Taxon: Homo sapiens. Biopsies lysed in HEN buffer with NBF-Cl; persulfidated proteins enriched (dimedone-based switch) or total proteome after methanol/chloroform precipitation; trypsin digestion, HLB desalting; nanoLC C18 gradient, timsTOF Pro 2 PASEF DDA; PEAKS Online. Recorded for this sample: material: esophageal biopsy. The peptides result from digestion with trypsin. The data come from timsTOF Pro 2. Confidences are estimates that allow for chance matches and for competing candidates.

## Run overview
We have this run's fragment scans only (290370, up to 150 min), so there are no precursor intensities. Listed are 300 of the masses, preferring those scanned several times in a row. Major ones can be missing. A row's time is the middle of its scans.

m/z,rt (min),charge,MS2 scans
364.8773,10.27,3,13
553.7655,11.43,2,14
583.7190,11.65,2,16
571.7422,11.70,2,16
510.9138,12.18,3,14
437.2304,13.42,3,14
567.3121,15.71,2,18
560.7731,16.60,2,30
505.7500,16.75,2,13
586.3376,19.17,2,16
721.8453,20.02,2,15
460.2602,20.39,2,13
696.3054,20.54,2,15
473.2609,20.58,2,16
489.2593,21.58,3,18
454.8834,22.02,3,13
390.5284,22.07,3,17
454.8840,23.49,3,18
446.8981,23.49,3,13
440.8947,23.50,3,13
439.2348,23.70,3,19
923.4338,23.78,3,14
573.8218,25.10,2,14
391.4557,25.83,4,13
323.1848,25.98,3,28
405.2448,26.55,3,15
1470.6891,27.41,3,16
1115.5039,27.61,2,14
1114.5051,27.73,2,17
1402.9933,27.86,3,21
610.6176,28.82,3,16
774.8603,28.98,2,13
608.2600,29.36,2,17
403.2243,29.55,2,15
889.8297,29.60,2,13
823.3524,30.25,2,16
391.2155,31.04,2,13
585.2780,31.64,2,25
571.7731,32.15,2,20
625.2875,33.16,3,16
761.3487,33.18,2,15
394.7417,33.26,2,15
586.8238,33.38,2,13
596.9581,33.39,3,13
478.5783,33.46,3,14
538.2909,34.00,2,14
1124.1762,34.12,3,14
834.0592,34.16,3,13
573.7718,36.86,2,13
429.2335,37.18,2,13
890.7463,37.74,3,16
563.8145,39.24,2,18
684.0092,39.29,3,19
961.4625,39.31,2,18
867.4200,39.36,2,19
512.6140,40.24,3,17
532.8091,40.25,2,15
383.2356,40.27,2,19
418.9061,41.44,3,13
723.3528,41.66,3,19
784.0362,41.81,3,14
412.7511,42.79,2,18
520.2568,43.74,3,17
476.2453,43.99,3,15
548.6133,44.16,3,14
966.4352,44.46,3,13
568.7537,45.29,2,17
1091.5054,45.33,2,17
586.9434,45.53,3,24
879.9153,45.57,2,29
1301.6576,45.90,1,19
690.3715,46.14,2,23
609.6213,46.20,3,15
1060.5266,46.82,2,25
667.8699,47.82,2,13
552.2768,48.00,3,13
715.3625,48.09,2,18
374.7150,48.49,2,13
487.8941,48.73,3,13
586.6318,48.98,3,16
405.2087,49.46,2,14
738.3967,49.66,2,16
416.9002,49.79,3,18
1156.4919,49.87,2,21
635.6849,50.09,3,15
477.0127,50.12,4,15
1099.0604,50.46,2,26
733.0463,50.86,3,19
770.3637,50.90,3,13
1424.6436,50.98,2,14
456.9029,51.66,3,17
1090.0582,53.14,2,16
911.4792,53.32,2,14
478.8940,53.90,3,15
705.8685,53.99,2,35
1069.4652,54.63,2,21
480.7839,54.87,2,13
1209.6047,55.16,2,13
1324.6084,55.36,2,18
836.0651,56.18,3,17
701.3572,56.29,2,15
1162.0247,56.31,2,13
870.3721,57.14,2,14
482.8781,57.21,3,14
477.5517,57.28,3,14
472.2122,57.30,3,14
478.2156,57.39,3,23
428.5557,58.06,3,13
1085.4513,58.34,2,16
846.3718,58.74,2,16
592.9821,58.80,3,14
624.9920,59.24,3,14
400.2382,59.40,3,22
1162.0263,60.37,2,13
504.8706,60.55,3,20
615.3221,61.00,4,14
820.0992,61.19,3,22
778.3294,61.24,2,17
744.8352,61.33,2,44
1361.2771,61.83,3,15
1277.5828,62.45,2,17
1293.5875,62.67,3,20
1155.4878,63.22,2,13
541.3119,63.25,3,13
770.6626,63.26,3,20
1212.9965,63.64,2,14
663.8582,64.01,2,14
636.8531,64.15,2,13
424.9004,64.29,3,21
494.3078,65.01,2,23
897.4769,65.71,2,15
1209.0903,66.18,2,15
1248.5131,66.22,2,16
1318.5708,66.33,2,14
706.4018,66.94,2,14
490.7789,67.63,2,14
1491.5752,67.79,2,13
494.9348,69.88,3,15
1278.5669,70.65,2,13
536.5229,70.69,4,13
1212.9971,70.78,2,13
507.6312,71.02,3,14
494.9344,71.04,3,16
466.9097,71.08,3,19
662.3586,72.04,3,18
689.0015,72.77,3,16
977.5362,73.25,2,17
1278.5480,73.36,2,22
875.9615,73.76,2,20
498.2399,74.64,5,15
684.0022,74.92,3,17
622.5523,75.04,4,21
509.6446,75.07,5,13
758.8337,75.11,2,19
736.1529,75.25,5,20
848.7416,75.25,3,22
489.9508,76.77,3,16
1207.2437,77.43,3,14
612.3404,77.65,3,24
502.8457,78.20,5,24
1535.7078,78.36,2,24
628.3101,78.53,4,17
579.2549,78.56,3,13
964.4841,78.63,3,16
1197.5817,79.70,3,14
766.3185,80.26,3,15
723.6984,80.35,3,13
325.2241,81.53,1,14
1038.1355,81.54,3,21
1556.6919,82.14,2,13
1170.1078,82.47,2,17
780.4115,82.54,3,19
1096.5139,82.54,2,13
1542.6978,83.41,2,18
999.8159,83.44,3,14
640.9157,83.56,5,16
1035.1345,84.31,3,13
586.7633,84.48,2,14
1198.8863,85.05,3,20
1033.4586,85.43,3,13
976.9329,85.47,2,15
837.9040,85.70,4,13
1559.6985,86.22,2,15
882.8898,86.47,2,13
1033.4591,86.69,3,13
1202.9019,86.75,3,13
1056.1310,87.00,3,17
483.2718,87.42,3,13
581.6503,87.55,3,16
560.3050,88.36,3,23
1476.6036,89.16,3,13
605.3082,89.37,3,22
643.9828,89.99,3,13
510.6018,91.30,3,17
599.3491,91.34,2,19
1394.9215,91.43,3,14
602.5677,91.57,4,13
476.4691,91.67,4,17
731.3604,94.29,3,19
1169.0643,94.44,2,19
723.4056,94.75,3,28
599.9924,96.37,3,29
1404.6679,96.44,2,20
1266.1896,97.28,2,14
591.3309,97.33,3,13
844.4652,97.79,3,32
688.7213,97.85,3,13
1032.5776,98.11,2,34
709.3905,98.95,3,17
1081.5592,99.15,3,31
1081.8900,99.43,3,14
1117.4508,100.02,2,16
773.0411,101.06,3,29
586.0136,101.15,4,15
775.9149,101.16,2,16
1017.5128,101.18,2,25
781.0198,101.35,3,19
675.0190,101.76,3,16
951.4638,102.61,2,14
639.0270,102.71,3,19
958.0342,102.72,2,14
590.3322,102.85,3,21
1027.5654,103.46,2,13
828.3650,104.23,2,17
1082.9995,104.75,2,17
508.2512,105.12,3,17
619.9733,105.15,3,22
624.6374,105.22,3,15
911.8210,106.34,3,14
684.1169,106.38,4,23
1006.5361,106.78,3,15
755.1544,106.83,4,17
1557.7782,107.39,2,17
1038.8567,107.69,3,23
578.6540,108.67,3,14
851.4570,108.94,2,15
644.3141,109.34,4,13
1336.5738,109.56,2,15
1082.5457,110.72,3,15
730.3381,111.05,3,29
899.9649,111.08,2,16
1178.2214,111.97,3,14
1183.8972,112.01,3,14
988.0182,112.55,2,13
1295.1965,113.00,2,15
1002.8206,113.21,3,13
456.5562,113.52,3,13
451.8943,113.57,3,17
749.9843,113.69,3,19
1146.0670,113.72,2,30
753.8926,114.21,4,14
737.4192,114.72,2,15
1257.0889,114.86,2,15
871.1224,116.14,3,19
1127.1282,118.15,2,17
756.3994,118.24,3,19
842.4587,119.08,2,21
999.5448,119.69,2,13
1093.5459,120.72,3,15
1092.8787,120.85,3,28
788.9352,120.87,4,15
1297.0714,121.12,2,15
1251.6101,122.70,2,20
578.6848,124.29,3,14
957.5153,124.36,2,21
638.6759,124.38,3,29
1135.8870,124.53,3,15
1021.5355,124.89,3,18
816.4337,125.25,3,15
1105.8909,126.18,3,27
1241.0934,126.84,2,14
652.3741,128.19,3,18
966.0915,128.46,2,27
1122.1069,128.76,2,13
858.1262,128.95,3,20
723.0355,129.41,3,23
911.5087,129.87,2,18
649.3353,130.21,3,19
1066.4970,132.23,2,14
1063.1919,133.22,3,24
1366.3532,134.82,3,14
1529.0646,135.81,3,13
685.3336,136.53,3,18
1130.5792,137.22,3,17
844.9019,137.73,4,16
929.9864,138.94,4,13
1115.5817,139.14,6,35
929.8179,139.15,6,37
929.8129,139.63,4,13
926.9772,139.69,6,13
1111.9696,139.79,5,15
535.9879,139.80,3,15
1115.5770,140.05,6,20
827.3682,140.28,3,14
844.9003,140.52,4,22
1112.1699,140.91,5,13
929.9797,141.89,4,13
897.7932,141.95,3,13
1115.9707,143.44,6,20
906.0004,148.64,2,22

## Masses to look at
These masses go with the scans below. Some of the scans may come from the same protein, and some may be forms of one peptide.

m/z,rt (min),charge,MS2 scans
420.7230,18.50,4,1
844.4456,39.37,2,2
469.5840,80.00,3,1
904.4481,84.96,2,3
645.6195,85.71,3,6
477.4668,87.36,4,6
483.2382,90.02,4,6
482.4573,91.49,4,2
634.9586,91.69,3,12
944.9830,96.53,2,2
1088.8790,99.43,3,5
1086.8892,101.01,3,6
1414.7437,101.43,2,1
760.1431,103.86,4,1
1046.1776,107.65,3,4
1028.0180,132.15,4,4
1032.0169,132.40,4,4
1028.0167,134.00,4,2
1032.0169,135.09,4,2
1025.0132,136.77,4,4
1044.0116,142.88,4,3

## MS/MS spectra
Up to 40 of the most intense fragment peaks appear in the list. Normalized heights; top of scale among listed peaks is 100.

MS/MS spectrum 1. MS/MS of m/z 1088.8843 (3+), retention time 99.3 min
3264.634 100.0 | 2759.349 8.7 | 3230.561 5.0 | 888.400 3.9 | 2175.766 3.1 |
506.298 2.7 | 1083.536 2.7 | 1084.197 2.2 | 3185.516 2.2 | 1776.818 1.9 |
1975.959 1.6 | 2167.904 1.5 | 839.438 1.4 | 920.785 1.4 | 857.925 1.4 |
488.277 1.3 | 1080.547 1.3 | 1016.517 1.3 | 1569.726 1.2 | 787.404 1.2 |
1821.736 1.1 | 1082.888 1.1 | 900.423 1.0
Sequence: KYTLPPGVDPTQVSSSLSPEGTLTVEAPM(+15.99)PK + a sodium ion in place of a proton (+21.982 Da) (site open)
Estimated confidence: 30%
Protein: Heat shock protein beta-1 (HSPB1, P04792), if the peptide is right
Peak annotations: b4-H2O = 488.277 | b4 = 506.298 | y7 = 787.404 | prec-H2O^3 = 1082.888 | y27 = 2759.349 | prec = 3264.634

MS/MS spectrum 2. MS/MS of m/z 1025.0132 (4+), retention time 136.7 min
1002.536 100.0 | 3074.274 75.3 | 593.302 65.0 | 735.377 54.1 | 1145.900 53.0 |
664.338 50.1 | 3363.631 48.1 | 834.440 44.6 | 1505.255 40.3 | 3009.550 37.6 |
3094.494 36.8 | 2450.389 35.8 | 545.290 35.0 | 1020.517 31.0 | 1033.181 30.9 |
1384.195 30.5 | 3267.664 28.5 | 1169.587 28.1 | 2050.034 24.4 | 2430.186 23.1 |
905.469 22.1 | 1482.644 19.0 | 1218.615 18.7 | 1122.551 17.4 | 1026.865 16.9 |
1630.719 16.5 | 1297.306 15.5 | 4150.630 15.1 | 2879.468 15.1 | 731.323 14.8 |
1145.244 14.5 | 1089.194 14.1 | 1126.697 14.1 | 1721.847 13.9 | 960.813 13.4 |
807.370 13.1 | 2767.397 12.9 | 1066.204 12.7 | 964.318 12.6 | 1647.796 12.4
Sequence: LPEEWSQW(+3.99)LGGSSWPGYVRPLPPAAIESPAVAAPAYSR
Estimated confidence: 10%
Other possibilities: LPEEW(+3.99)SQWLGGSSWPGYVRPLPPAAIESPAVAAPAYSR, 10%; LPEEWSQWLGGSSW(+3.99)PGYVRPLPPAAIESPAVAAPAYSR, 10%
Too few site-determining ions to place the modification firmly.
Protein: Heat shock protein beta-1 (HSPB1, P04792), if the peptide is right
Peak annotations for the first candidate: y11^2 = 545.290 | y5 = 593.302 | y6 = 664.338 | y7 = 735.377 | y8 = 834.440 | y9 = 905.469 | y10 = 1002.536 | prec-H2O^4 = 1020.517 | y12 = 1218.615 | b14-NH3 = 1630.719 | y33^2 = 1721.847 | b21 = 2430.186 | b26 = 2879.468

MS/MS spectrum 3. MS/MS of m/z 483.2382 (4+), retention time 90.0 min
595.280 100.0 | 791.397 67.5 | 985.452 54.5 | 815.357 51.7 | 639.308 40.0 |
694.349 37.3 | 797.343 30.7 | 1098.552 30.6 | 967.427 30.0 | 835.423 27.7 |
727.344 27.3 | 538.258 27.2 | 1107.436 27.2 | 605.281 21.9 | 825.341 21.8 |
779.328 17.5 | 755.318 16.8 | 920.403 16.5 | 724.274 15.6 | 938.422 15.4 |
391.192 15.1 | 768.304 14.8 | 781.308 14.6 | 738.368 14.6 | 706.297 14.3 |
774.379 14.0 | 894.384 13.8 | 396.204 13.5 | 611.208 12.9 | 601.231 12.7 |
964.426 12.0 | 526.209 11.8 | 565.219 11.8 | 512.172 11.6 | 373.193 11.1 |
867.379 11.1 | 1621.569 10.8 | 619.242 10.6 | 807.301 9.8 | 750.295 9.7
Sequence: LATQSNEITIPVTFESR and an aluminium ion in place of three protons (+23.958 Da), position not fixed by the fragments
Estimated confidence: 40%
Protein: Heat shock protein beta-1 (HSPB1, P04792), if the peptide is right
Peak annotations: y3 = 391.192 | y4 = 538.258 | y5 = 639.308 | y6 = 738.368 | b7-H2O = 750.295 | b7 = 768.304 | y7 = 835.423 | b9-H2O = 964.426

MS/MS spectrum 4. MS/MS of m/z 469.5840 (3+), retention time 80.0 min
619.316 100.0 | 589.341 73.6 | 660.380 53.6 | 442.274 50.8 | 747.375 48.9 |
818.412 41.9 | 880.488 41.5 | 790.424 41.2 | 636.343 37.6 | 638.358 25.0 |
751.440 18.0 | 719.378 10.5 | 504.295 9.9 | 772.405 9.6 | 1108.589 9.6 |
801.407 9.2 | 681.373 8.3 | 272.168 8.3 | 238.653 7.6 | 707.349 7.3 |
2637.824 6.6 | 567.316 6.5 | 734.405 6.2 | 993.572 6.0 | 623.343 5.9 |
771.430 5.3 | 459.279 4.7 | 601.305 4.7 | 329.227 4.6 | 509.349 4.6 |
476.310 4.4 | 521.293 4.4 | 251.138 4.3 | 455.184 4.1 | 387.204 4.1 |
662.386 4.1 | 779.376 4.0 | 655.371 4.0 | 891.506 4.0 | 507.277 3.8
Sequence: SRLFDQAFGLPR
Estimated confidence: 99%
Protein: Heat shock protein beta-1 (HSPB1, P04792)
Peak annotations: y2 = 272.168 | a3 = 329.227 | y4 = 442.274 | b4 = 504.295 | y5 = 589.341 | b5-H2O = 601.305 | b5 = 619.316 | y6 = 660.380 | a6 = 719.378 | b6 = 747.375 | b7 = 818.412

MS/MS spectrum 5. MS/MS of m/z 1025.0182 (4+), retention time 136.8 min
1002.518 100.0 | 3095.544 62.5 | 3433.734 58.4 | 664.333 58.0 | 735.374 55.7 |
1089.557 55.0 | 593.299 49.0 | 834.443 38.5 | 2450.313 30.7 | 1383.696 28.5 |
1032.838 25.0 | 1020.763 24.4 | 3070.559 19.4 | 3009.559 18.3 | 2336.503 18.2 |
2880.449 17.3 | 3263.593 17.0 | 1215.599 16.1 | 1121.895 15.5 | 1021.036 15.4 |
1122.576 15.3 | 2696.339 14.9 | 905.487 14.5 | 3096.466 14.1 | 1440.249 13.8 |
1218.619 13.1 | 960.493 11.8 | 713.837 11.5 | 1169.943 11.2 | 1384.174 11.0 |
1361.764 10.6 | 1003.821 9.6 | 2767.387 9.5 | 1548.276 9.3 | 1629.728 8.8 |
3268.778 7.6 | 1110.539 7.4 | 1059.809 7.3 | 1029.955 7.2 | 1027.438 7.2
Sequence: LPEEW(+3.99)SQWLGGSSWPGYVRPLPPAAIESPAVAAPAYSR
Estimated confidence: 10%
Other possibilities: LPEEWSQW(+3.99)LGGSSWPGYVRPLPPAAIESPAVAAPAYSR, 10%; LPEEWSQWLGGSSW(+3.99)PGYVRPLPPAAIESPAVAAPAYSR, 10%
Too few site-determining ions to place the modification firmly.
Protein: Heat shock protein beta-1 (HSPB1, P04792), if the peptide is right
Peak annotations for the first candidate: y5 = 593.299 | y6 = 664.333 | y7 = 735.374 | y8 = 834.443 | y9 = 905.487 | y10 = 1002.518 | prec-NH3^4 = 1020.763 | y11 = 1089.557 | b19^2 = 1110.539 | b21^2 = 1215.599 | y12 = 1218.619 | b25^2 = 1383.696 | b26^2 = 1440.249 | b28^2 = 1548.276 | b14-H2O = 1629.728 | y24 = 2450.313 | b28 = 3095.544 | b30 = 3263.593 | b32 = 3433.734

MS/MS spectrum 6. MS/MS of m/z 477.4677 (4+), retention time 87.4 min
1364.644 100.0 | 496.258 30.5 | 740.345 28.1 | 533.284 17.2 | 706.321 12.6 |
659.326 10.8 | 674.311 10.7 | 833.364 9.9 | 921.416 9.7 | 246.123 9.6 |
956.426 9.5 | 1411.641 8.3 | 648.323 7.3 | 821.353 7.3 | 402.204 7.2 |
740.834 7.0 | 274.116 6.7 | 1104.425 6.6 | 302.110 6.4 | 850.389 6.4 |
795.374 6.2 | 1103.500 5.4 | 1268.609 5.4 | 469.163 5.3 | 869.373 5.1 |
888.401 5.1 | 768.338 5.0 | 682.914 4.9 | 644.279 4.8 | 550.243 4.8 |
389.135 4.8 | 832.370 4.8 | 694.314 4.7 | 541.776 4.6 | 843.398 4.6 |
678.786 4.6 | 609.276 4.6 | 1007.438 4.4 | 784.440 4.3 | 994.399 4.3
Sequence: GPSWDPFRDW(+3.99)YPHSR
Estimated confidence: 40%
Protein: Heat shock protein beta-1 (HSPB1, P04792), if the peptide is right
Peak annotations: internal-SW-CO = 246.123 | internal-SW = 274.116 | y4 = 496.258 | internal-FRDW(+3.99) = 609.276 | y5 = 659.326 | y10-NH3^2 = 674.311 | b11^2 = 706.321 | y11^2 = 740.345 | y6-NH3 = 832.370 | y8-NH3 = 1103.500 | y10 = 1364.644

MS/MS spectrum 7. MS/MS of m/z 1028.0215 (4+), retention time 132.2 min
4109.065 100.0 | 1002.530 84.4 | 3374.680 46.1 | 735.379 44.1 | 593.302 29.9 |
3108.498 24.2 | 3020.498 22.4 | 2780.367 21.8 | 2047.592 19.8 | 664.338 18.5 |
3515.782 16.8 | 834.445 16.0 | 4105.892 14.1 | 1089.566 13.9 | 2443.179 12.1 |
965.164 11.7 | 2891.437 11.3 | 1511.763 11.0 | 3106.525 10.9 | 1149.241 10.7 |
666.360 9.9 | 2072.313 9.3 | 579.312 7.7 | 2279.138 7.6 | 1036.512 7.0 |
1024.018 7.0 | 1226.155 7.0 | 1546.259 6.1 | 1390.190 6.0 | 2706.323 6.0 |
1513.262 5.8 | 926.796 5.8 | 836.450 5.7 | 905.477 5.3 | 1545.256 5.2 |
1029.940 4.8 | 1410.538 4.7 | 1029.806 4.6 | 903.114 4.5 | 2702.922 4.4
Sequence: LPEEWSQWLGGSSWP(+15.99)GYVRPLPPAAIESPAVAAPAYSR
Estimated confidence: 15%
Other possibilities: LPEEW(+15.99)SQWLGGSSWPGYVRPLPPAAIESPAVAAPAYSR, 5%; LPEEWSQWLGGSSW(+15.99)PGYVRPLPPAAIESPAVAAPAYSR, 5%; LPEEWSQW(+15.99)LGGSSWPGYVRPLPPAAIESPAVAAPAYSR, 5%
Too few site-determining ions to place the modification firmly.
Protein: Heat shock protein beta-1 (HSPB1, P04792), if the peptide is right
Peak annotations for the first candidate: internal-PPAAIE = 579.312 | y5 = 593.302 | y6 = 664.338 | y13^2 = 666.360 | y7 = 735.379 | y8 = 834.445 | y9 = 905.477 | y10 = 1002.530 | y11 = 1089.566 | b28-H2O^2 = 1545.256 | b26 = 2891.437 | b27 = 3020.498 | b31 = 3374.680 | prec = 4109.065

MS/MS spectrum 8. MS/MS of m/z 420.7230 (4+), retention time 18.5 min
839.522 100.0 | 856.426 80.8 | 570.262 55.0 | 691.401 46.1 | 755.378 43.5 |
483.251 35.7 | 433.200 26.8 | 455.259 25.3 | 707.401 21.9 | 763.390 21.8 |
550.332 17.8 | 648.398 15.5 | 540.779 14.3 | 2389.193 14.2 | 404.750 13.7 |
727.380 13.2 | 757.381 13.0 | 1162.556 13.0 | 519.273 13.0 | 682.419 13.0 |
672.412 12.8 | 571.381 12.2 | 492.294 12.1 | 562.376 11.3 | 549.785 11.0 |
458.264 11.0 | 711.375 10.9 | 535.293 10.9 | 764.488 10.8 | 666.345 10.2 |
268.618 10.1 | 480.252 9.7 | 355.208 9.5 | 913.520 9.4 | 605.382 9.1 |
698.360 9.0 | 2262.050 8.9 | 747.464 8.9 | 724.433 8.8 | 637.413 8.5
Sequence: T(-18.01)KDGVVEITGKHEER
Estimated confidence: 45%
Other possibilities: TKD(-18.01)GVVEITGKHEER, 35%; TKDGVVE(-18.01)ITGKHEER, 5%
Too few site-determining ions to place the modification firmly.
Protein: Heat shock protein beta-1 (HSPB1, P04792)
Peak annotations for the first candidate: y3 = 433.200 | a5 = 455.259 | b5 = 483.251 | y9-H2O^2 = 540.779 | y9^2 = 549.785 | y4 = 570.262 | y5 = 698.360 | b7 = 711.375 | y6 = 755.378 | y7 = 856.426

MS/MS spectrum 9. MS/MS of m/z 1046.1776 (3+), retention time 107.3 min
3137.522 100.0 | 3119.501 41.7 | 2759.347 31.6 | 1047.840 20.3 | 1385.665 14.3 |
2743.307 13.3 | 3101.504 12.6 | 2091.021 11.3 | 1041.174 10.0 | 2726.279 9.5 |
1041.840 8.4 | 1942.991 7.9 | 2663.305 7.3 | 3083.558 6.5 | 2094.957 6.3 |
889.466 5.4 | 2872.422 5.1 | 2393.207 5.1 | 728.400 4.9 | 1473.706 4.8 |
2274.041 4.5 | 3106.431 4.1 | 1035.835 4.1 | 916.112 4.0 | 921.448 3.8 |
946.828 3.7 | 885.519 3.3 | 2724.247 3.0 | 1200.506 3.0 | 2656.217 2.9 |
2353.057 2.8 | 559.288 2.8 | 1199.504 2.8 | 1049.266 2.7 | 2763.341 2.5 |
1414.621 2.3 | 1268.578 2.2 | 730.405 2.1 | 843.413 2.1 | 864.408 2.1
Sequence: YTLPPGVDPTQVSSSLSPEGTLTVEAPM(+15.99)PK, carrying a sodium ion in place of a proton (+21.982 Da) at an undetermined site
Estimated confidence: 30%
Protein: Heat shock protein beta-1 (HSPB1, P04792), if the peptide is right
Peak annotations: y5 = 559.288 | b7 = 728.400 | b8 = 843.413 | y27 = 2759.347 | y28 = 2872.422

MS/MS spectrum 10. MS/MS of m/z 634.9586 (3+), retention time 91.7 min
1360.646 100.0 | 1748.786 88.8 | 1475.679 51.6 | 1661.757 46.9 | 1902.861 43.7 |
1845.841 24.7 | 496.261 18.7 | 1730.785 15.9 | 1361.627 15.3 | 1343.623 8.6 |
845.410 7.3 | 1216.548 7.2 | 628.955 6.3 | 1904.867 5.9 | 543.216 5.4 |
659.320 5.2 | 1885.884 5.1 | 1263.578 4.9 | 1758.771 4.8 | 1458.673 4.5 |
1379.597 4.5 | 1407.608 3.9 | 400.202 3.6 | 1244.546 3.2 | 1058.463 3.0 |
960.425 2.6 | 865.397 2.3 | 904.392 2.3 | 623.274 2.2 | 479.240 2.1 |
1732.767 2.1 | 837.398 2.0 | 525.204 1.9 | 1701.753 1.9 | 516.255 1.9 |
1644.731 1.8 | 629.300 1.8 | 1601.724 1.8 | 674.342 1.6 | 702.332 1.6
Sequence: GPSWDPFRDWYPHSR
Estimated confidence: 99%
Protein: Heat shock protein beta-1 (HSPB1, P04792)
Peak annotations: y4-NH3 = 479.240 | y4 = 496.261 | internal-DPFR = 516.255 | b5-H2O = 525.204 | b5 = 543.216 | prec-H2O^3 = 628.955 | y5 = 659.320 | internal-PFRDW = 702.332 | y6 = 845.410 | internal-PFRDWY = 865.397 | y7 = 960.425 | b9 = 1058.463 | a10 = 1216.548 | b10 = 1244.546 | y10-NH3 = 1343.623 | y10 = 1360.646 | b11 = 1407.608 | y11 = 1475.679 | y12-NH3 = 1644.731 | y12 = 1661.757 | y13-H2O = 1730.785 | y13 = 1748.786 | y14 = 1845.841 | prec = 1902.861

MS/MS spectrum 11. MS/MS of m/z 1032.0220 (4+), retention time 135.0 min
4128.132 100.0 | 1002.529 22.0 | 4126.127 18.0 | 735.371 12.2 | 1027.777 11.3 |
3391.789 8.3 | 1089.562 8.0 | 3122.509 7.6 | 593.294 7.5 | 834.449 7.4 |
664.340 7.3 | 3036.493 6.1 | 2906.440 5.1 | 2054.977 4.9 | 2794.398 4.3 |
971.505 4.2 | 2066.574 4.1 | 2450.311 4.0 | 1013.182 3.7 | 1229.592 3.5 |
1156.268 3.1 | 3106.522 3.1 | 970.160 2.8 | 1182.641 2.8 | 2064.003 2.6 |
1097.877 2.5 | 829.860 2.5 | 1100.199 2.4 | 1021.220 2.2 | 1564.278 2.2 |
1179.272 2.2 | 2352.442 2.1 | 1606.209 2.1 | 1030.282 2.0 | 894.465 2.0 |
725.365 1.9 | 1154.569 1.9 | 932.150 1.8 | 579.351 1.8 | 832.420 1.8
Sequence: LPEEW(+31.99)SQWLGGSSWPGYVRPLPPAAIESPAVAAPAYSR
Estimated confidence: 15%
Other possibilities: LPEEWSQW(+31.99)LGGSSWPGYVRPLPPAAIESPAVAAPAYSR, 10%; LPEEWSQWLGGSSW(+31.99)PGYVRPLPPAAIESPAVAAPAYSR, 10%
Too few site-determining ions to place the modification firmly.
Protein: Heat shock protein beta-1 (HSPB1, P04792), if the peptide is right
Peak annotations for the first candidate: y5 = 593.294 | y6 = 664.340 | y7 = 735.371 | y8 = 834.449 | y10 = 1002.529 | y30^3 = 1013.182 | prec-NH3^4 = 1027.777 | y11 = 1089.562 | b21^2 = 1229.592 | y24 = 2450.311 | b25 = 2794.398 | y29-H2O = 2906.440 | b27 = 3036.493 | b28-NH3 = 3106.522

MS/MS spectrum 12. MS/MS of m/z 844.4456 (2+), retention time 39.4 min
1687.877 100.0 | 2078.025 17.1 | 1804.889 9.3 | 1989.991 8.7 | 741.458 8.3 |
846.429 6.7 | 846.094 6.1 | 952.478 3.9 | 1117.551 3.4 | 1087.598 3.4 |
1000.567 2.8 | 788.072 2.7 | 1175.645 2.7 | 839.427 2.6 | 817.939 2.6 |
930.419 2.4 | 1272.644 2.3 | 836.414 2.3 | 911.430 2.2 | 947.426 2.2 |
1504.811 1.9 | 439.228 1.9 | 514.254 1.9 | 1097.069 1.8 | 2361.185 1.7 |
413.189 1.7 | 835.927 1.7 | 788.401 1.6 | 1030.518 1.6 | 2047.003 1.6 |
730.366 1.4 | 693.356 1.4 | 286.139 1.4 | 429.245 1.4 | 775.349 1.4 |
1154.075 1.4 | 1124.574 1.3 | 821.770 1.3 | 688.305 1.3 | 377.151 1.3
Sequence: PSTLDSSSTAPAQLGKK
Estimated confidence: 90%
Protein: Signal recognition particle receptor subunit beta (SRPRB, Q9Y5M8)
Peak annotations: b3 = 286.139 | b5 = 514.254 | b7 = 688.305 | y14-NH3^2 = 693.356 | y7 = 741.458 | b8 = 775.349 | prec-NH3^2 = 835.927 | b10 = 947.426 | y10 = 1000.567 | y11 = 1087.598 | y13-NH3 = 1272.644 | prec = 1687.877

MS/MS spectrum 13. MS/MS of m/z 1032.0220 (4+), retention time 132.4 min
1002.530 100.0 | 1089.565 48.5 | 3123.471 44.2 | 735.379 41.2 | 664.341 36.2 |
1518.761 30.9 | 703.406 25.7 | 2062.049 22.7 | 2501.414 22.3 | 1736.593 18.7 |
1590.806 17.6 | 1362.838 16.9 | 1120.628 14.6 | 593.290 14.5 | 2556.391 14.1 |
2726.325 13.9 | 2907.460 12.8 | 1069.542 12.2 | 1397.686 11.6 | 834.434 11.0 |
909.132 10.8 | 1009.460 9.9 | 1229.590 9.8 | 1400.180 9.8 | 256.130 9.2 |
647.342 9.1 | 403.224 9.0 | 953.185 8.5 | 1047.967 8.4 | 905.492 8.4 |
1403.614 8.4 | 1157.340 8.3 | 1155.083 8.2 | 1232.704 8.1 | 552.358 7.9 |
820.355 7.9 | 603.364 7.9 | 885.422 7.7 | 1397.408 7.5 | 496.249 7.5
Sequence: LPEEW(+31.99)SQWLGGSSWPGYVRPLPPAAIESPAVAAPAYSR
Estimated confidence: 10%
Other possibilities: LPEEWSQWLGGSSW(+31.99)PGYVRPLPPAAIESPAVAAPAYSR, 10%; LPEEWSQW(+31.99)LGGSSWPGYVRPLPPAAIESPAVAAPAYSR, 10%
Too few site-determining ions to place the modification firmly.
Protein: Heat shock protein beta-1 (HSPB1, P04792), if the peptide is right
Peak annotations for the first candidate: internal-SPA = 256.130 | y4 = 496.249 | y6 = 664.341 | y7 = 735.379 | y8 = 834.434 | y9 = 905.492 | y10 = 1002.530 | y11 = 1089.565 | b21^2 = 1229.590 | b25^2 = 1397.686 | b27^2 = 1518.761 | b26 = 2907.460 | b28 = 3123.471

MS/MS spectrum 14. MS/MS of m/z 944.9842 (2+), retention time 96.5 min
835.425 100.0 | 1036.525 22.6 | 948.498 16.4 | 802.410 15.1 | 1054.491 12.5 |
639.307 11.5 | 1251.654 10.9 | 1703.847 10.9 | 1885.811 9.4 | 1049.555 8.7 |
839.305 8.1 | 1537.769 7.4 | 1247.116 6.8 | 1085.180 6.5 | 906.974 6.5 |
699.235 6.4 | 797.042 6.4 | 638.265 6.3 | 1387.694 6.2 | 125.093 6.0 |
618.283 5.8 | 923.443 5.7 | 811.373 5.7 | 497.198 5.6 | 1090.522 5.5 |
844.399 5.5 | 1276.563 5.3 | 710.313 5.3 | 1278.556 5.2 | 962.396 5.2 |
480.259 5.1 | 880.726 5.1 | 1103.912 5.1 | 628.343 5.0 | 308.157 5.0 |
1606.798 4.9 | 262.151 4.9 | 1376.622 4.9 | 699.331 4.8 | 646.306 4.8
Sequence: LATQSN(-17.03)EITIPVTFESR
Estimated confidence: 25%
Other possibilities: LATQ(-17.03)SNEITIPVTFESR, 10%
Too few site-determining ions to place the modification firmly.
Protein: Heat shock protein beta-1 (HSPB1, P04792), if the peptide is right
Peak annotations for the first candidate: y2 = 262.151 | y5 = 639.307 | y14^2 = 802.410 | y7 = 835.425 | y15-NH3^2 = 844.399 | b9-H2O = 923.443 | y8 = 948.498 | b10-H2O = 1036.525 | y9 = 1049.555

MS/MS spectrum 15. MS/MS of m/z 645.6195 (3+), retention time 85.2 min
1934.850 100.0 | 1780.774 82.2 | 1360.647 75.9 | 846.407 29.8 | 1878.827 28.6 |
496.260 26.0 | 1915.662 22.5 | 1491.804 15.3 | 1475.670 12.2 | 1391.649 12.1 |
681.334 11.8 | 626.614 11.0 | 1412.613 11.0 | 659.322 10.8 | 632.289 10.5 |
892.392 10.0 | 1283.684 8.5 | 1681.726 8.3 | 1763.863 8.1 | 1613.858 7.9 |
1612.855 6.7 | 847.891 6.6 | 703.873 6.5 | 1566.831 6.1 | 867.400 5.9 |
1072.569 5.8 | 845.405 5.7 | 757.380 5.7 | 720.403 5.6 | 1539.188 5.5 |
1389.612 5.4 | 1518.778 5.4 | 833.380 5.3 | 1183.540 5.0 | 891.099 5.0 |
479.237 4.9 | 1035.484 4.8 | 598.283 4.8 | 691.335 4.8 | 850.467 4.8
Sequence: GPSW(+31.99)DPFRDWYPHSR
Estimated confidence: 40%
Protein: Heat shock protein beta-1 (HSPB1, P04792), if the peptide is right
Peak annotations: y4-NH3 = 479.237 | y4 = 496.260 | y14^3 = 626.614 | y5 = 659.322 | y6 = 845.405 | y10 = 1360.647 | y11 = 1475.670 | y13 = 1780.774 | prec = 1934.850

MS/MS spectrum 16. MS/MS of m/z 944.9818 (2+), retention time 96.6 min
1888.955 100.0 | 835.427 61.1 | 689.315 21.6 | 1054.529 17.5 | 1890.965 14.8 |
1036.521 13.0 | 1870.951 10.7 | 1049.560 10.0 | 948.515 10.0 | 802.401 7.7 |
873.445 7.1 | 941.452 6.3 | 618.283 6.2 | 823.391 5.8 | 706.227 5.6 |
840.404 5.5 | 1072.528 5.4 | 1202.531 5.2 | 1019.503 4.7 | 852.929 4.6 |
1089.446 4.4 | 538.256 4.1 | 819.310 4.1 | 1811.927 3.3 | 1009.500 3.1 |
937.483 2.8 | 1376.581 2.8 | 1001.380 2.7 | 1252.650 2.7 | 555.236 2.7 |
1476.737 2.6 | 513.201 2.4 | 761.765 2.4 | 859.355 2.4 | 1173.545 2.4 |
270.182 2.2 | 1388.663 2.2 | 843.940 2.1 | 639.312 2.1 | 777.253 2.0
Sequence: LATQSN(-17.03)EITIPVTFESR
Estimated confidence: 30%
Other possibilities: LATQ(-17.03)SNEITIPVTFESR, 10%
Too few site-determining ions to place the modification firmly.
Protein: Heat shock protein beta-1 (HSPB1, P04792), if the peptide is right
Peak annotations for the first candidate: y4 = 538.256 | y5 = 639.312 | y14^2 = 802.401 | b8-NH3 = 823.391 | y7 = 835.427 | b8 = 840.404 | y15^2 = 852.929 | b9 = 941.452 | y8 = 948.515 | b10-H2O = 1036.521 | y9 = 1049.560 | b10 = 1054.529 | prec = 1888.955

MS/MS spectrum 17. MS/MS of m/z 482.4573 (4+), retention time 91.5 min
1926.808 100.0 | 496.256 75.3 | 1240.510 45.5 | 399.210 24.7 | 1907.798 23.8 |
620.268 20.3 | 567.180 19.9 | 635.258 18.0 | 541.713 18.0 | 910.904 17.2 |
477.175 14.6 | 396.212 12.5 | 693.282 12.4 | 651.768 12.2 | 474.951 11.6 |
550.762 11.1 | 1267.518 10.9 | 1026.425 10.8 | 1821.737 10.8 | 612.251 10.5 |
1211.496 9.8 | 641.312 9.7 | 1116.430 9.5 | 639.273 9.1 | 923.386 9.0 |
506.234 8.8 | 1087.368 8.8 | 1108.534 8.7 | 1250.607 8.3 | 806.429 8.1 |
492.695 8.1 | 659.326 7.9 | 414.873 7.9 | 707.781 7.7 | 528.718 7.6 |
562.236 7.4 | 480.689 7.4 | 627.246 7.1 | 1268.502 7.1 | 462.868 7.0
Sequence: GPSWDPFRDWYPHSR with an aluminium ion in place of three protons (+23.958 Da); the site is not settled
Estimated confidence: 40%
Protein: Heat shock protein beta-1 (HSPB1, P04792), if the peptide is right
Peak annotations: y3 = 399.210 | y4 = 496.256 | b9^2 = 541.713 | b5 = 567.180 | y5-H2O = 641.312 | y5 = 659.326 | b11-NH3^2 = 707.781 | a10 = 1240.510 | b10 = 1268.502

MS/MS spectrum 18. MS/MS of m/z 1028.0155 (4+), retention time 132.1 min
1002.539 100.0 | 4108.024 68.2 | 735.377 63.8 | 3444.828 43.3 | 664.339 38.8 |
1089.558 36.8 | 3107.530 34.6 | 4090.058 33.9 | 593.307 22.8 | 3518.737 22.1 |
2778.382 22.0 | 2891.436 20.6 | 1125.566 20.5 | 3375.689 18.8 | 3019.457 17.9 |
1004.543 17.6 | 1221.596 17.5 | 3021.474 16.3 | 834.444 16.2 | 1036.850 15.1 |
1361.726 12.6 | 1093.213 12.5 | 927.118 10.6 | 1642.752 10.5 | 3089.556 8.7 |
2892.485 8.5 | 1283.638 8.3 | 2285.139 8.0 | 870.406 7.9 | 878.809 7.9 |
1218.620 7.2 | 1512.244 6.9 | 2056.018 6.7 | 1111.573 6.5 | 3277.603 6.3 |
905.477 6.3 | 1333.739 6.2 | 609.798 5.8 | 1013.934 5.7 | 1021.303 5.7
Sequence: LPEEWSQWLGGSSWP(+15.99)GYVRPLPPAAIESPAVAAPAYSR
Estimated confidence: 20%
Other possibilities: LPEEWSQW(+15.99)LGGSSWPGYVRPLPPAAIESPAVAAPAYSR, 5%; LPEEWSQWLGGSSW(+15.99)PGYVRPLPPAAIESPAVAAPAYSR, 5%
Too few site-determining ions to place the modification firmly.
Protein: Heat shock protein beta-1 (HSPB1, P04792), if the peptide is right
Peak annotations for the first candidate: y5 = 593.307 | y12^2 = 609.798 | y6 = 664.339 | y7 = 735.377 | y8 = 834.444 | b7 = 870.406 | y9 = 905.477 | y10 = 1002.539 | y11 = 1089.558 | y12 = 1218.620 | b21^2 = 1221.596 | y26-NH3^2 = 1361.726 | b25 = 2778.382 | b26 = 2891.436 | b28-H2O = 3089.556 | b28 = 3107.530

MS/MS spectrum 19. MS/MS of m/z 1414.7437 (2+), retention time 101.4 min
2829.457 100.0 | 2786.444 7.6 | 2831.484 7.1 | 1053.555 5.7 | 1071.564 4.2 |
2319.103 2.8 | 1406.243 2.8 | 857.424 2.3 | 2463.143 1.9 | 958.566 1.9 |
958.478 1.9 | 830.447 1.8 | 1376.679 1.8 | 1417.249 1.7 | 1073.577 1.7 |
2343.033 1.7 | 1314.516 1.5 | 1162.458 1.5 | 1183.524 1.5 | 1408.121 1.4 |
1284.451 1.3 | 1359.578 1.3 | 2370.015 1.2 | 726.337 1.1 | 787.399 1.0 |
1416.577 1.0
Sequence: LATQSNEITIPVTFESRAQLGGPEAAK
Estimated confidence: 60%
Protein: Heat shock protein beta-1 (HSPB1, P04792), if the peptide is right
Peak annotations: b7-H2O = 726.337 | b8 = 857.424 | b9 = 958.478 | b10-H2O = 1053.555 | b10 = 1071.564 | prec-NH3^2 = 1406.243

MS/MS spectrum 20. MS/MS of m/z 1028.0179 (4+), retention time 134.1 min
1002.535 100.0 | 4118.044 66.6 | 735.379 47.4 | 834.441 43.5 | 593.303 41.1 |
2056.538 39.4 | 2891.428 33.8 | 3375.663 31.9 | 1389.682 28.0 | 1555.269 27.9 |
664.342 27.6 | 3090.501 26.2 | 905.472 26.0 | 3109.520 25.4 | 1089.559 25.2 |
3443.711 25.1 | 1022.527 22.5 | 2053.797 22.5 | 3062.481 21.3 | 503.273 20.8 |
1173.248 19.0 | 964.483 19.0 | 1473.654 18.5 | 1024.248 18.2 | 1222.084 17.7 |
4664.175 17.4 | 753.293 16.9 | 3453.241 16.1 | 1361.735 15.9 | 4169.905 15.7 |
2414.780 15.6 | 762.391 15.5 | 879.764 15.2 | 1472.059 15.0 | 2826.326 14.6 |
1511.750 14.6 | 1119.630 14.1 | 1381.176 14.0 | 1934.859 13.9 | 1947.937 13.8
Sequence: LPEEWSQWLGGSSWP(+15.99)GYVRPLPPAAIESPAVAAPAYSR
Estimated confidence: 10%
Other possibilities: LPEEW(+15.99)SQWLGGSSWPGYVRPLPPAAIESPAVAAPAYSR, 10%; LPEEWSQW(+15.99)LGGSSWPGYVRPLPPAAIESPAVAAPAYSR, 10%
Too few site-determining ions to place the modification firmly.
Protein: Heat shock protein beta-1 (HSPB1, P04792), if the peptide is right
Peak annotations for the first candidate: y5 = 593.303 | y6 = 664.342 | y7 = 735.379 | y8 = 834.441 | y9 = 905.472 | y10 = 1002.535 | y11 = 1089.559 | b25-NH3^2 = 1381.176 | b25^2 = 1389.682 | b26 = 2891.428 | b28-NH3 = 3090.501

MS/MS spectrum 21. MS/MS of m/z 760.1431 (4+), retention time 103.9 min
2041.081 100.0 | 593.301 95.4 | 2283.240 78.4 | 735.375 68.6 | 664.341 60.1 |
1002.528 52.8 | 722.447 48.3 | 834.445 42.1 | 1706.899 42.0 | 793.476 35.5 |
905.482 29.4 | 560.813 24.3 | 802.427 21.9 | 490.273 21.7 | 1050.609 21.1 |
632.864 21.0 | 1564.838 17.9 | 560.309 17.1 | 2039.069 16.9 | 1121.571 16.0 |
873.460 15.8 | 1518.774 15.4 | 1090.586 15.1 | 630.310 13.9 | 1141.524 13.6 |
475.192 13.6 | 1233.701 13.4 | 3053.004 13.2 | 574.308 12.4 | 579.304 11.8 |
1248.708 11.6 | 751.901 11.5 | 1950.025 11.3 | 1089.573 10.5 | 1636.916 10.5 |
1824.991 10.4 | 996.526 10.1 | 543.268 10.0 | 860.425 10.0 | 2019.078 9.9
Sequence: LGGSSWPGYVRPLPPAAIESPAVAAPAYSR
Estimated confidence: 90%
Protein: Heat shock protein beta-1 (HSPB1, P04792)
Peak annotations: y5 = 593.301 | y6 = 664.341 | y7 = 735.375 | y8 = 834.445 | y9 = 905.482 | y10 = 1002.528 | y11 = 1089.573 | b15 = 1564.838 | b17 = 1706.899

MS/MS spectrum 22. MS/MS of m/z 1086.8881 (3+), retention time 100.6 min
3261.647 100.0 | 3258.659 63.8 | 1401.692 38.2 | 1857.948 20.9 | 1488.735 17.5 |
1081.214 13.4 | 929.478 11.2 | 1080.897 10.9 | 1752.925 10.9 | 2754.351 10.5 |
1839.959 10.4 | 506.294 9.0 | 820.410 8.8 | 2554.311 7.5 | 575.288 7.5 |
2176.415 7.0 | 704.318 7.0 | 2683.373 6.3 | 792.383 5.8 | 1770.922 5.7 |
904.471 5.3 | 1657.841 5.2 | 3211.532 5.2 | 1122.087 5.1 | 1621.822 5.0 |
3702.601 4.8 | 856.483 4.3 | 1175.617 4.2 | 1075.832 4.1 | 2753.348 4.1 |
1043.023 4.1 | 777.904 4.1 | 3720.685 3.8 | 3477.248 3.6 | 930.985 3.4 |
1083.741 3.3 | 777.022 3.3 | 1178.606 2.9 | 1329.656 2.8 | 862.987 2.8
Sequence: KYTLPPGVDPTQVSSSLSPEGTLTVEAP(+15.99)M(+15.99)PK
Estimated confidence: 20%
Other possibilities: KYTLPPGVDPTQVSSSLSPEGTLTVEAPM(+15.99)P(+15.99)K, 20%
Too few site-determining ions to place the modification firmly.
Protein: Heat shock protein beta-1 (HSPB1, P04792), if the peptide is right
Peak annotations for the first candidate: b4 = 506.294 | y5 = 575.288 | y6 = 704.318 | b16-H2O^2 = 820.410 | b8 = 856.483 | b18^2 = 929.478 | prec-H2O^3 = 1080.897 | prec-NH3^3 = 1081.214 | y11 = 1175.617 | y13 = 1401.692 | y14 = 1488.735 | b16 = 1657.841 | b17-H2O = 1752.925 | b17 = 1770.922 | b18-H2O = 1839.959 | b18 = 1857.948 | y27 = 2753.348 | y27 13C = 2754.351

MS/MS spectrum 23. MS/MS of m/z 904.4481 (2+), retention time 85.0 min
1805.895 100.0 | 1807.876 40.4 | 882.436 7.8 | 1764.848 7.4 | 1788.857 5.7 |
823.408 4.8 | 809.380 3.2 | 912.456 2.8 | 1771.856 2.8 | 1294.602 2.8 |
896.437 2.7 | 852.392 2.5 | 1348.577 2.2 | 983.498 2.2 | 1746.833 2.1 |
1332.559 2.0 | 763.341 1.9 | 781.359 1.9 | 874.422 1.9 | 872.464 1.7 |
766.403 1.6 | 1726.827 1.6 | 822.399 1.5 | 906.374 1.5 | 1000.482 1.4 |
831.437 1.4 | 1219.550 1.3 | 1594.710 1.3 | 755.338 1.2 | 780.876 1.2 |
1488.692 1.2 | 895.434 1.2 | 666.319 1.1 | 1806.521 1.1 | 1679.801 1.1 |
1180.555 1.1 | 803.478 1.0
Sequence: VSLDVNHFAPDELTVK with an aluminium ion in place of three protons (+23.958 Da) (unlocalised)
Estimated confidence: 40%
Protein: Heat shock protein beta-1 (HSPB1, P04792), if the peptide is right
Peak annotations: b15-H2O^2 = 822.399 | prec-H2O^2 = 895.434 | y8 = 896.437 | b8 = 912.456 | b9 = 983.498 | y10 = 1180.555 | b11 = 1219.550 | y11 = 1294.602 | b12 = 1348.577 | prec = 1807.876

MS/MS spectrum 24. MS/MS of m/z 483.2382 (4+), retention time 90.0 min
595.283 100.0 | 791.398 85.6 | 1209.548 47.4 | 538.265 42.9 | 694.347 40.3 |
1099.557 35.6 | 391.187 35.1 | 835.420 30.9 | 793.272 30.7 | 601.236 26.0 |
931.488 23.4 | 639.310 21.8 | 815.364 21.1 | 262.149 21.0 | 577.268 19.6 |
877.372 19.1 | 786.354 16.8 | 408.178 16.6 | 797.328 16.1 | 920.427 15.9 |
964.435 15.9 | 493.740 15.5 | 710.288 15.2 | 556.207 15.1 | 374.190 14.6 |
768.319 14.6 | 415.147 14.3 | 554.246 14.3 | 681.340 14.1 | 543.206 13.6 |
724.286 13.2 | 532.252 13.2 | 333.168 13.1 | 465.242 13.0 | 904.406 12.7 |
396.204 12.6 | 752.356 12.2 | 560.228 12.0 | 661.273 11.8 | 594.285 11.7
Sequence: LATQSNEITIPVTFESR with an aluminium ion in place of three protons (+23.958 Da); the site is not settled
Estimated confidence: 40%
Protein: Heat shock protein beta-1 (HSPB1, P04792), if the peptide is right
Peak annotations: y2 = 262.149 | y3 = 391.187 | y4 = 538.265 | y5 = 639.310 | b7 = 768.319 | y7 = 835.420 | y8-NH3 = 931.488 | b9-H2O = 964.435

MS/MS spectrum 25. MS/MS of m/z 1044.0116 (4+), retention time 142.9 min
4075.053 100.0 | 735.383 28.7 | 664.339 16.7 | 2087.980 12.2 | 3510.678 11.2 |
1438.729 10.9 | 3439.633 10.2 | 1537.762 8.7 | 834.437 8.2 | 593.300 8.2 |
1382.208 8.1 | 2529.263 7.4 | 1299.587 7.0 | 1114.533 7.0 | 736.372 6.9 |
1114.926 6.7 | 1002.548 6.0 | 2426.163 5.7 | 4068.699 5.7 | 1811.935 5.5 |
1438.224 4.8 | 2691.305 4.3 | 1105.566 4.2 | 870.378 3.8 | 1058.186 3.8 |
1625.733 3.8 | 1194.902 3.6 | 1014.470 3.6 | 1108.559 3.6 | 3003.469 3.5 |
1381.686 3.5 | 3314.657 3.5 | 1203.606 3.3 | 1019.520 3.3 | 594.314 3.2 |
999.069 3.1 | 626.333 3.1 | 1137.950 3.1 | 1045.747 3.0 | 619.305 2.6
Against scan 21, this peptide measures about 1135.47 Da heavier. The peaks in common include that scan's y5, y6, y7, y8 and y10.
Sequence: LPEEWSQWLGGSSWPGYVRPLPPAAIES(+79.97)PAVAAPAYSR
Estimated confidence: 60%
Protein: Heat shock protein beta-1 (HSPB1, P04792), if the peptide is right
Peak annotations: y5 = 593.300 | y6 = 664.339 | y7 = 735.383 | y8 = 834.437 | b7 = 870.378 | y10 = 1002.548 | prec-H3PO4^4 = 1019.520 | b25^2 = 1381.686 | b26^2 = 1438.224 | b26^2 13C = 1438.729 | b14-H2O = 1625.733 | b21 = 2426.163 | b24 = 2691.305

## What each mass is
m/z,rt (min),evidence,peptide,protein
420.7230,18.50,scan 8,T(-18.01)KDGVVEITGKHEER (site uncertain),HSPB1
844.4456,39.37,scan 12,PSTLDSSSTAPAQLGKK,SRPRB
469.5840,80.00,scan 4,SRLFDQAFGLPR,HSPB1
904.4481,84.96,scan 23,VSLDVNHFAPDELTVK with an aluminium ion in place of three protons (+23.958 Da) (unlocalised) (only a guess),"HSPB1, if the peptide is right"
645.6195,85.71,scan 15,GPSW(+31.99)DPFRDWYPHSR (only a guess),"HSPB1, if the peptide is right"
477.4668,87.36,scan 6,GPSWDPFRDW(+3.99)YPHSR (only a guess),"HSPB1, if the peptide is right"
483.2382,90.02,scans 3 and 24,"LATQSNEITIPVTFESR, carrying an aluminium ion in place of three protons (+23.958 Da) at an undetermined site (only a guess)","HSPB1, if the peptide is right"
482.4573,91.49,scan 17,GPSWDPFRDWYPHSR with an aluminium ion in place of three protons (+23.958 Da) (unlocalised) (only a guess),"HSPB1, if the peptide is right"
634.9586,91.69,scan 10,GPSWDPFRDWYPHSR,HSPB1
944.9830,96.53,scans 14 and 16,LATQSN(-17.03)EITIPVTFESR (only a guess),"HSPB1, if the peptide is right"
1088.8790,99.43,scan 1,"KYTLPPGVDPTQVSSSLSPEGTLTVEAPM(+15.99)PK plus a sodium ion in place of a proton (+21.982 Da), site not determined (only a guess)","HSPB1, if the peptide is right"
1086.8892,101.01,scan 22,KYTLPPGVDPTQVSSSLSPEGTLTVEAP(+15.99)M(+15.99)PK (only a guess),"HSPB1, if the peptide is right"
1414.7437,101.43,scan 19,LATQSNEITIPVTFESRAQLGGPEAAK (uncertain),"HSPB1, if the peptide is right"
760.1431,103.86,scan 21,LGGSSWPGYVRPLPPAAIESPAVAAPAYSR,HSPB1
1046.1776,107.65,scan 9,YTLPPGVDPTQVSSSLSPEGTLTVEAPM(+15.99)PK with a sodium ion in place of a proton (+21.982 Da); the site is not settled (only a guess),"HSPB1, if the peptide is right"
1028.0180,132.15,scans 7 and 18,LPEEWSQWLGGSSWP(+15.99)GYVRPLPPAAIESPAVAAPAYSR (only a guess),"HSPB1, if the peptide is right"
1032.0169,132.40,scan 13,LPEEW(+31.99)SQWLGGSSWPGYVRPLPPAAIESPAVAAPAYSR (only a guess),"HSPB1, if the peptide is right"
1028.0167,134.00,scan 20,LPEEWSQWLGGSSWP(+15.99)GYVRPLPPAAIESPAVAAPAYSR (only a guess),"HSPB1, if the peptide is right"
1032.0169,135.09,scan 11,LPEEW(+31.99)SQWLGGSSWPGYVRPLPPAAIESPAVAAPAYSR (only a guess),"HSPB1, if the peptide is right"
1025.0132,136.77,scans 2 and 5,LPEEWSQW(+3.99)LGGSSWPGYVRPLPPAAIESPAVAAPAYSR (only a guess),"HSPB1, if the peptide is right"
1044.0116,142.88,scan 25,LPEEWSQWLGGSSWPGYVRPLPPAAIES(+79.97)PAVAAPAYSR (uncertain),"HSPB1, if the peptide is right"

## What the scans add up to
- Scans 4, 8, 10 and 21: 4 peptides of Heat shock protein beta-1 (HSPB1, P04792). These scans cover residues 13-37, 46-75 and 113-127 of its 205 residues. Scans 1, 2, 3, 5, 6, 7, 9, 11, 13, 14, 15, 16, 17, 18, 19, 20, 22, 23, 24 and 25 may belong here too.